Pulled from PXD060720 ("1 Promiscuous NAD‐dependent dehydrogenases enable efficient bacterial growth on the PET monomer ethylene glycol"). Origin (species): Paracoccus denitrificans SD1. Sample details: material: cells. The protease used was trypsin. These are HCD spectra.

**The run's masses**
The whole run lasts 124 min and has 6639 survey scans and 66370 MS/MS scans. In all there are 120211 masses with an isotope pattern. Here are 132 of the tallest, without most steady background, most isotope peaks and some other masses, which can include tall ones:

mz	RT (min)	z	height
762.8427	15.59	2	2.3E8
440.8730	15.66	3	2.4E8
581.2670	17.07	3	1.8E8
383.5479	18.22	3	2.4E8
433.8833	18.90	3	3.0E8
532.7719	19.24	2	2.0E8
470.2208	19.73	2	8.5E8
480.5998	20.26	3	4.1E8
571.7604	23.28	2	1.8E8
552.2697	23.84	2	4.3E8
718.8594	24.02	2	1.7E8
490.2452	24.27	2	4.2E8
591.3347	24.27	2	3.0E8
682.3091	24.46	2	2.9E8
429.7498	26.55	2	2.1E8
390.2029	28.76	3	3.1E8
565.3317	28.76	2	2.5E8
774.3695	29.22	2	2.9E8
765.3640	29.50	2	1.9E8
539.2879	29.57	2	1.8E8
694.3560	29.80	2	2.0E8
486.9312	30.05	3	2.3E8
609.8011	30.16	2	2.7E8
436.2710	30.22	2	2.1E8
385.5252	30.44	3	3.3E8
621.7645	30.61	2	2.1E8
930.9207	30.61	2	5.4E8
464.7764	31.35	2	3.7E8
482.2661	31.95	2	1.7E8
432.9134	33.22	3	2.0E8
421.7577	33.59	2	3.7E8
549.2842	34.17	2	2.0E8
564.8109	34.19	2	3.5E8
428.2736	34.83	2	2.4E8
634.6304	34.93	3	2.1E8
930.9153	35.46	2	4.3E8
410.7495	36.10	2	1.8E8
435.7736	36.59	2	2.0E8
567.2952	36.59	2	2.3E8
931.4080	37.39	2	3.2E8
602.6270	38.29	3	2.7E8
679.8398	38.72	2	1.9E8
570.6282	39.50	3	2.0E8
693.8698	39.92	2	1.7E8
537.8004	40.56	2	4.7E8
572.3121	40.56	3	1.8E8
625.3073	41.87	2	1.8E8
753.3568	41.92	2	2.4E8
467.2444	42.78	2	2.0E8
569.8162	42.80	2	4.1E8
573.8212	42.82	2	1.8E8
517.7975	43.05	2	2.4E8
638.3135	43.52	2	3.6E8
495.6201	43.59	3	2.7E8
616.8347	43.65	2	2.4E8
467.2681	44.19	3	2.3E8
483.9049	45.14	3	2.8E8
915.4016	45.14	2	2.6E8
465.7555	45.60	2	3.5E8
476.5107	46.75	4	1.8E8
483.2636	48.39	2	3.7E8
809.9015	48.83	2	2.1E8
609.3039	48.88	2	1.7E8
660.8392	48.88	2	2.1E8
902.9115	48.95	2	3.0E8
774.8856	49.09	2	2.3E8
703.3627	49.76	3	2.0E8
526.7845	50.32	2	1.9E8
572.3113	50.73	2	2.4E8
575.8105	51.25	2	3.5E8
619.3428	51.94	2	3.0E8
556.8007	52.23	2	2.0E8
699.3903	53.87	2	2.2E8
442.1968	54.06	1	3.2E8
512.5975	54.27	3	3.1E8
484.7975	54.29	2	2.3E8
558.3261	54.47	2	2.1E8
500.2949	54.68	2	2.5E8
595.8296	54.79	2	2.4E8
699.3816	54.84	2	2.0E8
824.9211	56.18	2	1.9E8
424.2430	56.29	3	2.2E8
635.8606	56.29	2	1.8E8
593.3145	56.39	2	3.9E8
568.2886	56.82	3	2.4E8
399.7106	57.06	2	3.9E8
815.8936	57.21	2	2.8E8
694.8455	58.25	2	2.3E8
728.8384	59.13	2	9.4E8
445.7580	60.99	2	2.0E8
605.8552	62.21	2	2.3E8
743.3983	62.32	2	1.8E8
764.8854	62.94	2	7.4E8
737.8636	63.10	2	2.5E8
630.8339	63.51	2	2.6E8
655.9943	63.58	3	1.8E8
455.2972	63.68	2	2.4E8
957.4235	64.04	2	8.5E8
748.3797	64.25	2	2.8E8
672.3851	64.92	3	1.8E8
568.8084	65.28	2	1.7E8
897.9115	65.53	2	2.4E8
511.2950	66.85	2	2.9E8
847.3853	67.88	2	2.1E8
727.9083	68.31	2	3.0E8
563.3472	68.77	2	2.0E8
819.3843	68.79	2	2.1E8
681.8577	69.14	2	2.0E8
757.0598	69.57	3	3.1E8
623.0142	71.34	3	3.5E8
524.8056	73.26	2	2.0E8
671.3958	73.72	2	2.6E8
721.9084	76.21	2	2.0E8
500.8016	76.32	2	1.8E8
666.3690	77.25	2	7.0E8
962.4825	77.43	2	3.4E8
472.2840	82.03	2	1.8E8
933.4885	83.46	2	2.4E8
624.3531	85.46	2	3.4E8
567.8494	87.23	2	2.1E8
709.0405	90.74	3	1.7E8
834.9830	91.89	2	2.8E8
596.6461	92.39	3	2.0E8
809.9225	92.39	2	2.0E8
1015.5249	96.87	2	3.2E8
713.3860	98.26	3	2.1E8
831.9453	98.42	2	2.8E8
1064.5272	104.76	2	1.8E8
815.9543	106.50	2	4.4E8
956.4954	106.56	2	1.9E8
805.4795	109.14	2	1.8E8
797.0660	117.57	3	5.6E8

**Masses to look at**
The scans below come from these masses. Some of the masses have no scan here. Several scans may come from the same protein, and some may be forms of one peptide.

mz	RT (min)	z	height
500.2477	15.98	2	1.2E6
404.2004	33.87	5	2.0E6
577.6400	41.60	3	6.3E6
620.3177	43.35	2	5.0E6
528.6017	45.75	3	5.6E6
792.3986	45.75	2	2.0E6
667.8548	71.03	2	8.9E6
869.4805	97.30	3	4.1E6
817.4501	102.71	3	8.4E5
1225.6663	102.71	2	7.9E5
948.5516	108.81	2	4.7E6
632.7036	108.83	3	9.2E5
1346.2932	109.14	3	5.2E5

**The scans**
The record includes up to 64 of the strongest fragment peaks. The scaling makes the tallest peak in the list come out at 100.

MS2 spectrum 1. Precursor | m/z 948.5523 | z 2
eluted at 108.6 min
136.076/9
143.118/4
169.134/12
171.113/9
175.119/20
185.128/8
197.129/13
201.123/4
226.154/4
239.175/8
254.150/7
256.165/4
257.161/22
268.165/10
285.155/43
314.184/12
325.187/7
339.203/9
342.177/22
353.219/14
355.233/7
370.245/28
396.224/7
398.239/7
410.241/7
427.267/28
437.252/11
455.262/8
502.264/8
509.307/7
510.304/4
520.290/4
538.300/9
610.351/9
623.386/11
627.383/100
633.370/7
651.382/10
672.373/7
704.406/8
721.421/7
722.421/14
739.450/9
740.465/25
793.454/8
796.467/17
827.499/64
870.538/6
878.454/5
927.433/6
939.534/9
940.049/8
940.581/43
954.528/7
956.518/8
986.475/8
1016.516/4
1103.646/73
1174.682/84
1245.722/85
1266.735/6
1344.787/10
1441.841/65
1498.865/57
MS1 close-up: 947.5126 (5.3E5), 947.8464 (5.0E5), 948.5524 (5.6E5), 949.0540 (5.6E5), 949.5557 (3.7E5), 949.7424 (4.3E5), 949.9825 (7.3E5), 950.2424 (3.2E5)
Top candidate: IGGGLGPVAAYLSIPEIIR
Reliability: high
Runners-up: none found
Matched peaks:
136.076 → Imm-Y
143.118 → a2
169.134 → PV-CO internal
171.113 → b2
175.119 → y1
197.129 → PV internal
201.123 → LS internal
254.150 → GPV internal
257.161 → a4
268.165 → LGP internal
285.155 → b4
325.187 → GLGP internal
339.203 → PVAA internal
370.245 → a5
398.239 → b5
427.267 → a6
437.252 → b6-H2O
455.262 → b6
502.264 → PVAAY internal
610.351 → y5-NH3
623.386 → a8
627.383 → y5
633.370 → b8-H2O
651.382 → b8
704.406 → b9-H2O
721.421 → y13²⁺
722.421 → b9
740.465 → y6
793.454 → b10
827.499 → y7
940.581 → y8
956.518 → b11
1103.646 → y9
1174.682 → y10
1245.722 → y11
1344.787 → y12
1441.841 → y13
1498.865 → y14

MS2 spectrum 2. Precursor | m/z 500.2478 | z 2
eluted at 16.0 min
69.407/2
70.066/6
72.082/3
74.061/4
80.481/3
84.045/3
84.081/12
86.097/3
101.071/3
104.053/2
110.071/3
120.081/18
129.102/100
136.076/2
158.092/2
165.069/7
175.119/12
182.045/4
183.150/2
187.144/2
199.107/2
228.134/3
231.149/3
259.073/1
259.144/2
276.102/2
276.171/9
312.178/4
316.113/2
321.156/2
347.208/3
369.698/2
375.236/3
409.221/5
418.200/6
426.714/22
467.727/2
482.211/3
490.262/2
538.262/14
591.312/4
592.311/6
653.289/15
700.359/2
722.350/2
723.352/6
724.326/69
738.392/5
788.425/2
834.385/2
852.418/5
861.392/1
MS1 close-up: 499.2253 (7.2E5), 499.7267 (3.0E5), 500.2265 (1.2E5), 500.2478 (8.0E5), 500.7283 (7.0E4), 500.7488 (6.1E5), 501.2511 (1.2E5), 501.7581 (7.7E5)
Top candidate: FKADEAYR
Reliability: high
Runners-up: none found
Matched peaks:
84.045 → Imm-E-H2O
84.081 → Imm-K-NH3
120.081 → Imm-F
136.076 → Imm-Y
158.092 → y1-NH3
175.119 → y1
259.144 → b2-NH3
276.171 → b2
316.113 → ADE internal
321.156 → y2-NH3
347.208 → b3
409.221 → y3
418.200 → y7-NH3²⁺
426.714 → y7²⁺
538.262 → y4
653.289 → y5
724.326 → y6
852.418 → y7
Looks chimeric with: M[Oxidation]QMTDTVR/2 at m/z 499.22, with b2 276.102, y3 375.236, y4 490.262, y5 591.312, y6 722.350

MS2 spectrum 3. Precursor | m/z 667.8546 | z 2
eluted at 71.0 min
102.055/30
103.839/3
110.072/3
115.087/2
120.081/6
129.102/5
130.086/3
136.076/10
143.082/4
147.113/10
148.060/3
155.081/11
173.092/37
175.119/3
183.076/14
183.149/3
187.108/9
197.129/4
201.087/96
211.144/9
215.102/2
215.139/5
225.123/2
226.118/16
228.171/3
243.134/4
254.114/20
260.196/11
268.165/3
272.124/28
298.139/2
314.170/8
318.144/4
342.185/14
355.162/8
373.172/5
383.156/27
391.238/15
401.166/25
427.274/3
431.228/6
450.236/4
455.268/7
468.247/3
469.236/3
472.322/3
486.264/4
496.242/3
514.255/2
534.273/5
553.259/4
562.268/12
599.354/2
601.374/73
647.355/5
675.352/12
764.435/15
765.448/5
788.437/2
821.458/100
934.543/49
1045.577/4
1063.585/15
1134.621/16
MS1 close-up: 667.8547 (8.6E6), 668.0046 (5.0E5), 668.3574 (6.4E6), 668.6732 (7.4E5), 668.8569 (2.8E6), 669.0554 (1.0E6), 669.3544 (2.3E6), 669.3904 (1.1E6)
Top candidate: EAAEIGYPLMLK
Reliability: high
Runners-up: none found
Matched peaks:
102.055 → a1
115.087 → AA-CO internal
129.102 → y1-H2O
130.086 → y1-NH3
136.076 → Imm-Y
143.082 → AA internal
147.113 → y1
173.092 → a2
183.076 → b2-H2O
183.149 → PL-CO internal
201.087 → b2
211.144 → PL internal
215.139 → EI-CO internal
225.123 → EI-H2O internal
243.134 → EI internal
254.114 → b3-H2O
260.196 → y2
272.124 → b3
314.170 → AEI internal
318.144 → GYP internal
342.185 → PLM internal
373.172 → a4
383.156 → b4-H2O
391.238 → y3
401.166 → b4
431.228 → IGYP internal
455.268 → PLML internal
496.242 → b5-H2O
514.255 → b5
553.259 → b6-H2O
601.374 → y5
764.435 → y6
821.458 → y7
934.543 → y8
1045.577 → y9-H2O
1063.585 → y9
1134.621 → y10

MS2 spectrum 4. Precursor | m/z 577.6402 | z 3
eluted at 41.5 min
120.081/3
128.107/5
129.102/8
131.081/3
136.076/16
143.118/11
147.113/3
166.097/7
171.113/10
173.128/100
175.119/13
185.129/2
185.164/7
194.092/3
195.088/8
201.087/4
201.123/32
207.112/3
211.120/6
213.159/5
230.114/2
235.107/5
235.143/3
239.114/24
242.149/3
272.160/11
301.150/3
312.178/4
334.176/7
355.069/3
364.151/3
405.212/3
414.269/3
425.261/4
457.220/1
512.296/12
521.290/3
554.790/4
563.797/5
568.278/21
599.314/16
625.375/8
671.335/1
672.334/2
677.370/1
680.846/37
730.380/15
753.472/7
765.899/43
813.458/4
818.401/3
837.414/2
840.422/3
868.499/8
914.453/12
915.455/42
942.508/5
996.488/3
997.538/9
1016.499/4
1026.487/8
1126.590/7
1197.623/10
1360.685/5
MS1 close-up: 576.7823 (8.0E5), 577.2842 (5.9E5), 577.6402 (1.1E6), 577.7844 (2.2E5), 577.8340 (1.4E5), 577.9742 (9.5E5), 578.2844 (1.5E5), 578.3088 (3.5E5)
Top candidate: TVAVYAEEDKLSLHR
Reliability: high
Runners-up: none found
Matched peaks:
136.076 → Imm-Y
143.118 → VA-CO internal
171.113 → VA internal
173.128 → a2
175.119 → y1
201.087 → AE internal
201.123 → b2
207.112 → YA-CO internal
235.107 → YA internal
272.160 → b3
312.178 → y2
334.176 → AVY internal
364.151 → YAE internal
405.212 → AVYA internal
425.261 → y3
512.296 → y4
554.790 → y9-H2O²⁺
563.797 → y9²⁺
599.314 → y10²⁺
625.375 → y5
672.334 → y11-NH3²⁺
680.846 → y11²⁺
730.380 → y12²⁺
753.472 → y6
765.899 → y13²⁺
868.499 → y7
997.538 → y8
1126.590 → y9
1197.623 → y10
1360.685 → y11

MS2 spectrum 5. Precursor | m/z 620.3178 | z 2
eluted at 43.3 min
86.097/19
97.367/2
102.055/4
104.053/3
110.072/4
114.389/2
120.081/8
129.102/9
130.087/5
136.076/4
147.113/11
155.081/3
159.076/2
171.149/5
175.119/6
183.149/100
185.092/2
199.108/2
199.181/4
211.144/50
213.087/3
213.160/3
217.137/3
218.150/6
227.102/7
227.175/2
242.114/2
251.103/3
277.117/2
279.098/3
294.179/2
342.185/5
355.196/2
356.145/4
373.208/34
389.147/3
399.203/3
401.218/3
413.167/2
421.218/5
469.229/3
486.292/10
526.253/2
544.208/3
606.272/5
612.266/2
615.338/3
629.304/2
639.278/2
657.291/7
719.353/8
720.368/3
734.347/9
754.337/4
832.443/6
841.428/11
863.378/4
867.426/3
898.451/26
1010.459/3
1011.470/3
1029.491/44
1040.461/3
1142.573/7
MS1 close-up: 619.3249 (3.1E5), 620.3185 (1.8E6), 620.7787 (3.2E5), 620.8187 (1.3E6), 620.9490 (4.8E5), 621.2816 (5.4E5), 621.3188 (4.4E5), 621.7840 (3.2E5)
Top candidate: PIMGPEELPEK
Reliability: high
Runners-up: none found
Matched peaks:
86.097 → Imm-L/I
102.055 → Imm-E
104.053 → Imm-M
129.102 → y1-H2O
130.087 → y1-NH3
147.113 → y1
155.081 → GP internal
183.149 → a2
199.108 → PE-CO internal
211.144 → b2
227.102 → PE internal
342.185 → b3
355.196 → y3-H2O
356.145 → PEE internal
373.208 → y3
399.203 → b4
413.167 → GPEE internal
421.218 → y7²⁺
469.229 → PEEL internal
486.292 → y4
615.338 → y5
754.337 → b7
841.428 → y7
867.426 → b8
898.451 → y8
1029.491 → y9
1142.573 → y10

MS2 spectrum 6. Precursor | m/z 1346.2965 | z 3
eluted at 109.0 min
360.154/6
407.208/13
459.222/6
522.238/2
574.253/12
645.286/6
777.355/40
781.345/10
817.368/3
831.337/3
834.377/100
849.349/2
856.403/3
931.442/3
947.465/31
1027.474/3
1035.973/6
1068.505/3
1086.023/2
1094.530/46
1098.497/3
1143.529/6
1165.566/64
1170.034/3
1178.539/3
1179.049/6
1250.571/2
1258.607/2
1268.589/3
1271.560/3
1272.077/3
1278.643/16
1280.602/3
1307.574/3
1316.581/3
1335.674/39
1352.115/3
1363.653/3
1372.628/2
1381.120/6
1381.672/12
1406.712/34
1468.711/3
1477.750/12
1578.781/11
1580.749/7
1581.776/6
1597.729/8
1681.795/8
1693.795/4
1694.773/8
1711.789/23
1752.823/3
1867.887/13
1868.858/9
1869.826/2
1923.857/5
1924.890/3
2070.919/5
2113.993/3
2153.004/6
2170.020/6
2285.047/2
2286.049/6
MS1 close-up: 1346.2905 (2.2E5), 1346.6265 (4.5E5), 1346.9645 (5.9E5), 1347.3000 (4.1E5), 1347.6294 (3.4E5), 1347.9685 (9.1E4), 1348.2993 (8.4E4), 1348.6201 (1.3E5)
Top candidate: ESGADAIHPGYGLLSENPDFVDACTAAGIAFIGPSADTMR
Reliability: fairly high
Runners-up: none found
Matched peaks:
360.154 → PDF internal
407.208 → y3
459.222 → PDFV internal
522.238 → y4
574.253 → PDFVD internal
645.286 → PDFVDA internal
777.355 → y7
781.345 → b8
834.377 → y8
856.403 → b17²⁺
947.465 → y9
1027.474 → b20-NH3²⁺
1035.973 → b20²⁺
1094.530 → y10
1098.497 → b11
1165.566 → y11
1170.034 → b23-NH3²⁺
1178.539 → b23²⁺
1179.049 → b23²⁺ 13C
1250.571 → b13-H2O
1268.589 → b13
1271.560 → b25-H2O²⁺
1272.077 → b25-NH3²⁺
1278.643 → y12
1307.574 → b26-NH3²⁺
1335.674 → y13
1363.653 → b14-H2O
1381.672 → b14
1406.712 → y14
1468.711 → b15
1477.750 → y15
1578.781 → y16
1597.729 → b16
1681.795 → y17
1693.795 → b17-H2O
1694.773 → b17-NH3
1711.789 → b17
1752.823 → y18
1867.887 → y19
1923.857 → b19
2070.919 → b20
2113.993 → y21
2153.004 → b21-NH3
2170.020 → b21
2285.047 → b22
2286.049 → b22 13C

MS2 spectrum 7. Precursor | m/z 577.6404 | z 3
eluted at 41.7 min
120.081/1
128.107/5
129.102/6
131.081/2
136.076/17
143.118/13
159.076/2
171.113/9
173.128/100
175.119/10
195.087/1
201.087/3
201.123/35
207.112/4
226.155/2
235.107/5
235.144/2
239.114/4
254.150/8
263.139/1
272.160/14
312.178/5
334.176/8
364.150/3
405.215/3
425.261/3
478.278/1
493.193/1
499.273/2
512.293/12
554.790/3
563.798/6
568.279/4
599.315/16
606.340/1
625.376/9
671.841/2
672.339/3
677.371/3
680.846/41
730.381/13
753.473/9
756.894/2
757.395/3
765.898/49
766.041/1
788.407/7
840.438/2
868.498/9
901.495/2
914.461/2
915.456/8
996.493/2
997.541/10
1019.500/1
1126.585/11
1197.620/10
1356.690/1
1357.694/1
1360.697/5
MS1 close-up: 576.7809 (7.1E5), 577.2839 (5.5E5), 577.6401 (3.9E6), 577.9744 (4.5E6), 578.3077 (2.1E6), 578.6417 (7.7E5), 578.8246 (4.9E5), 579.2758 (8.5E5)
Same precursor as scan 4 and at about the same time. The peaks in common include that scan's y9, y9²⁺, y10, y10²⁺, y11, y11²⁺, y12²⁺ and y13²⁺.
Top candidate: TVAVYAEEDKLSLHR
Reliability: high
Runners-up: none found
Matched peaks:
136.076 → Imm-Y
143.118 → VA-CO internal
171.113 → VA internal
173.128 → a2
175.119 → y1
201.087 → AE internal
201.123 → b2
207.112 → YA-CO internal
235.107 → YA internal
235.144 → VY-CO internal
254.150 → b3-H2O
263.139 → VY internal
272.160 → b3
312.178 → y2
334.176 → AVY internal
364.150 → YAE internal
405.215 → AVYA internal
425.261 → y3
493.193 → YAEE internal
499.273 → y8²⁺
512.293 → y4
554.790 → y9-H2O²⁺
563.798 → y9²⁺
599.315 → y10²⁺
625.376 → y5
671.841 → y11-H2O²⁺
672.339 → y11-NH3²⁺
680.846 → y11²⁺
730.381 → y12²⁺
753.473 → y6
756.894 → y13-H2O²⁺
757.395 → y13-H2O²⁺ 13C
765.898 → y13²⁺
868.498 → y7
997.541 → y8
1126.585 → y9
1197.620 → y10
1360.697 → y11

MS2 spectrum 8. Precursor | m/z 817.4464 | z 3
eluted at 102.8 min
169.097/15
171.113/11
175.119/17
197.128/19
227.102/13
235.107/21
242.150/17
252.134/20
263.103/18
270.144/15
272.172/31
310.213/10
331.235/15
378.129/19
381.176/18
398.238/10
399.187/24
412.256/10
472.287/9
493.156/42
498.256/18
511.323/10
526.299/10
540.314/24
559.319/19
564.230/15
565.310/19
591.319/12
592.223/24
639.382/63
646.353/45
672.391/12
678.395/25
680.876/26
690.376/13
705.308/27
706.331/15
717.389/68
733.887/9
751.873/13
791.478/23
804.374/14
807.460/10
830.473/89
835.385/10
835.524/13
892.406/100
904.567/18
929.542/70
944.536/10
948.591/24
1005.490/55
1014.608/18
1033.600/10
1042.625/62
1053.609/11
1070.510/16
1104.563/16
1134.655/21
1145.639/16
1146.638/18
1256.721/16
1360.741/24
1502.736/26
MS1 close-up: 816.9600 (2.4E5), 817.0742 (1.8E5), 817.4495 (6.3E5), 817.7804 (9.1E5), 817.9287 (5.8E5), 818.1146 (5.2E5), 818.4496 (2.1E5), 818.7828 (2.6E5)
Top candidate: VAIQAGVPVIPATEVLGEDMEAIK
Reliability: high
Runners-up: none found
Matched peaks:
171.113 → b2
252.134 → PAT-H2O internal
270.144 → PAT internal
310.213 → PVI internal
331.235 → y3
399.187 → PATE internal
412.256 → b4
498.256 → PATEV internal
540.314 → b6
591.319 → y5
639.382 → b7
751.873 → y14²⁺
835.385 → y7
892.406 → y8
948.591 → b10
1005.490 → y9
1104.563 → y10
1502.736 → y14

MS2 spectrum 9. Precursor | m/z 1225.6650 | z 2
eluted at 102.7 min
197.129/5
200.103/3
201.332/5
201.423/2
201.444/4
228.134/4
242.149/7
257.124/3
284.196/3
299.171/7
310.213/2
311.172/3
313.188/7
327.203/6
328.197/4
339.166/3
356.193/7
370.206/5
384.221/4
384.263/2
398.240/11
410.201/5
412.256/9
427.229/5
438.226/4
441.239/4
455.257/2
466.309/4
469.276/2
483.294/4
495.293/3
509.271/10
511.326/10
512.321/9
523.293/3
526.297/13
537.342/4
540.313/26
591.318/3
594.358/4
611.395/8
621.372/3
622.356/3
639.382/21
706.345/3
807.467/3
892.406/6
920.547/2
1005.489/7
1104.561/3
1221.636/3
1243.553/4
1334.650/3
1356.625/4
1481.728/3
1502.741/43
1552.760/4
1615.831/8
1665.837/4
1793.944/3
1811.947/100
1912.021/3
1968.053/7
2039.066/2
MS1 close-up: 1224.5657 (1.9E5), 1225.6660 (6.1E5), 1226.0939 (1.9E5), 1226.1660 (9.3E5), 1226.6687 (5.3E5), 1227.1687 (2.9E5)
Same neutral mass as scan 8, in a different charge state and at about the same time. The peaks in common include that scan's b4, b6, b7, y5, y8, y9, y10 and y14.
Top candidate: VAIQAGVPVIPATEVLGEDMEAIK
Reliability: high
Runners-up: none found
Matched peaks:
197.129 → VP internal
200.103 → QA internal
228.134 → AGV internal
242.149 → IQ internal
257.124 → QAG internal
284.196 → b3
310.213 → PVI internal
313.188 → AIQ internal
356.193 → QAGV internal
370.206 → IQAG internal
384.221 → AIQA internal
384.263 → a4
412.256 → b4
483.294 → b5
512.321 → a6
523.293 → b6-NH3
540.313 → b6
591.318 → y5
621.372 → b7-H2O
622.356 → b7-NH3
639.382 → b7
706.345 → y6
892.406 → y8
1005.489 → y9
1104.561 → y10
1334.650 → y12
1502.741 → y14
1615.831 → y15
1793.944 → y17-H2O
1811.947 → y17
1968.053 → y19
2039.066 → y20

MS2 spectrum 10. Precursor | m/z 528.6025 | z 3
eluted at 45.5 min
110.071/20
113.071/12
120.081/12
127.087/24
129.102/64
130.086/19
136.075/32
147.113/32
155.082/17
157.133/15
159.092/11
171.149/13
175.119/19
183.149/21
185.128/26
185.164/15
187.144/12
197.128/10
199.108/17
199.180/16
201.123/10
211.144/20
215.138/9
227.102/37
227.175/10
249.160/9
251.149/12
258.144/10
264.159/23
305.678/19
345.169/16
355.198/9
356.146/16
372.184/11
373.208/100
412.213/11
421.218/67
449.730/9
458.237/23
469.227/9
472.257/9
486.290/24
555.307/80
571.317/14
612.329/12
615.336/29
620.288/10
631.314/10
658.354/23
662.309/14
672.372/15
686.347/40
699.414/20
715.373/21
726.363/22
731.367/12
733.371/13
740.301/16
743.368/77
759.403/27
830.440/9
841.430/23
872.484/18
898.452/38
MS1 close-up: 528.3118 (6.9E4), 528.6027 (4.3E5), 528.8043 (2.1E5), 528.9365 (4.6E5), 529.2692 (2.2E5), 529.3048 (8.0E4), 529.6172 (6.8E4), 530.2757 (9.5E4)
Compared with scan 5, the neutral mass is about 344.16 Da heavier. Shared peaks include that scan's y1, y3, y4, y5, y7, y7²⁺ and y8. Shifted by that mass: that scan's b2 to 555.307 (b5 here), b3 to 686.347 (b6 here), b4 to 743.368 (b7 here).
Top candidate: GMRPIMGPEELPEK
Reliability: high
Runners-up: none found
Matched peaks:
127.087 → GP-CO internal
129.102 → y1-H2O
130.086 → y1-NH3
147.113 → y1
155.082 → GP internal
183.149 → PI-CO internal
199.108 → PE-CO internal
211.144 → PI internal
227.102 → PE internal
258.144 → y2-H2O
345.169 → b3
355.198 → y3-H2O
356.146 → PEE internal
372.184 → b7²⁺
373.208 → y3
412.213 → y7-H2O²⁺
421.218 → y7²⁺
449.730 → y8²⁺
469.227 → PEEL internal
486.290 → y4
555.307 → b5
615.336 → y5
658.354 → a6
686.347 → b6
715.373 → a7
726.363 → y6-H2O
743.368 → b7
841.430 → y7
898.452 → y8
Looks chimeric with: LALSTLPEGR/2 at m/z 528.81, with y1 175.119, b2 185.128, y4 458.237, y5 571.317, y7 759.403, y8 872.484

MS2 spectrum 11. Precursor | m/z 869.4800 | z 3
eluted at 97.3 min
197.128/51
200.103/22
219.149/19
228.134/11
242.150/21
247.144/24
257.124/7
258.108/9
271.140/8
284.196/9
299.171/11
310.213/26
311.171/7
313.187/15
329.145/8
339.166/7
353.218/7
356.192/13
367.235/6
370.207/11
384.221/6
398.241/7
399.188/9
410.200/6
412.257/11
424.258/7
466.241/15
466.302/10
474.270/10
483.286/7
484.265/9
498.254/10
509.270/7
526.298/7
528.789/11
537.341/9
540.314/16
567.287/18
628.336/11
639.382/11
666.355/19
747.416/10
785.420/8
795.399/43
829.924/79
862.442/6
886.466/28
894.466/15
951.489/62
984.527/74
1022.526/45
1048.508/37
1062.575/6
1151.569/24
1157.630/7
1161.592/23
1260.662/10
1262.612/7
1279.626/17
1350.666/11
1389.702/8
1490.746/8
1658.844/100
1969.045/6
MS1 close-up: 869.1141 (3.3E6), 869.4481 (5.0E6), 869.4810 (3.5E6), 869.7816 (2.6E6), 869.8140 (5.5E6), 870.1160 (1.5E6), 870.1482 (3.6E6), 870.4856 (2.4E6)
Compared with scan 8, the neutral mass is about 156.10 Da heavier. Shared peaks include that scan's b4, b6 and b7. Moved by the same mass: that scan's y5 to 747.416 (y6 here), y8 to 1048.508 (y9 here), y9 to 1161.592 (y10 here), y10 to 1260.662 (y11 here), y14 to 1658.844 (y15 here).
Top candidate: VAIQAGVPVIPATEVLGEDMEAIKR
Reliability: high
Runners-up: none found
Matched peaks:
228.134 → AGV internal
257.124 → QAG internal
284.196 → b3
310.213 → PVI internal
313.187 → AIQ internal
353.218 → GVPV internal
356.192 → QAGV internal
370.207 → IQAG internal
384.221 → AIQA internal
399.188 → PATE internal
412.257 → b4
498.254 → PATEV internal
540.314 → b6
639.382 → b7
747.416 → y6
829.924 → y15²⁺
862.442 → y7
886.466 → y16²⁺
984.527 → y18²⁺
1048.508 → y9
1062.575 → y20²⁺
1161.592 → y10
1260.662 → y11
1389.702 → y12
1490.746 → y13
1658.844 → y15
Looks chimeric with: FVINPDVTVAQAAQEAGVEVTGYAR/3 at m/z 869.11, with b2 247.144, y4 466.241, b4 474.270, y5 567.287, y6 666.355, b7 785.420, y7 795.399, y8 894.466, y9 951.489, y10 1022.526, y11 1151.569, y12 1279.626, y13 1350.666

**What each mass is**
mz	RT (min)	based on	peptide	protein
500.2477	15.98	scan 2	FKADEAYR	Pyruvate carboxylase (A1B9L4)
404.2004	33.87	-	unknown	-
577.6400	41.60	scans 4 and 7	TVAVYAEEDKLSLHR	Pyruvate carboxylase (A1B9L4)
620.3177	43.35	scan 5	PIMGPEELPEK	Pyruvate carboxylase (A1B9L4)
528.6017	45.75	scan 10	GMRPIMGPEELPEK	Pyruvate carboxylase (A1B9L4)
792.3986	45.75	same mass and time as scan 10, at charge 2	GMRPIMGPEELPEK	Pyruvate carboxylase (A1B9L4)
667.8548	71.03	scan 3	EAAEIGYPLMLK	Pyruvate carboxylase (A1B9L4)
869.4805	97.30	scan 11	VAIQAGVPVIPATEVLGEDMEAIKR	Pyruvate carboxylase (A1B9L4)
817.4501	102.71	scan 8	VAIQAGVPVIPATEVLGEDMEAIK	Pyruvate carboxylase (A1B9L4)
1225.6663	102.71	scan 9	VAIQAGVPVIPATEVLGEDMEAIK	Pyruvate carboxylase (A1B9L4)
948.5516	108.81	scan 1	IGGGLGPVAAYLSIPEIIR	Pyruvate carboxylase (A1B9L4)
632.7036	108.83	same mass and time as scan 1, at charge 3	IGGGLGPVAAYLSIPEIIR	Pyruvate carboxylase (A1B9L4)
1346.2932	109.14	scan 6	ESGADAIHPGYGLLSENPDFVDACTAAGIAFIGPSADTMR	Pyruvate carboxylase (A1B9L4)

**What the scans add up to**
- Scans 1, 2, 3, 4, 5, 6, 7, 8, 9, 10 and 11: 9 peptides of Pyruvate carboxylase (Pden_4144, A1B9L4). These scans cover residues 28-69, 73-112, 123-159 and 168-181 of its 1144 residues.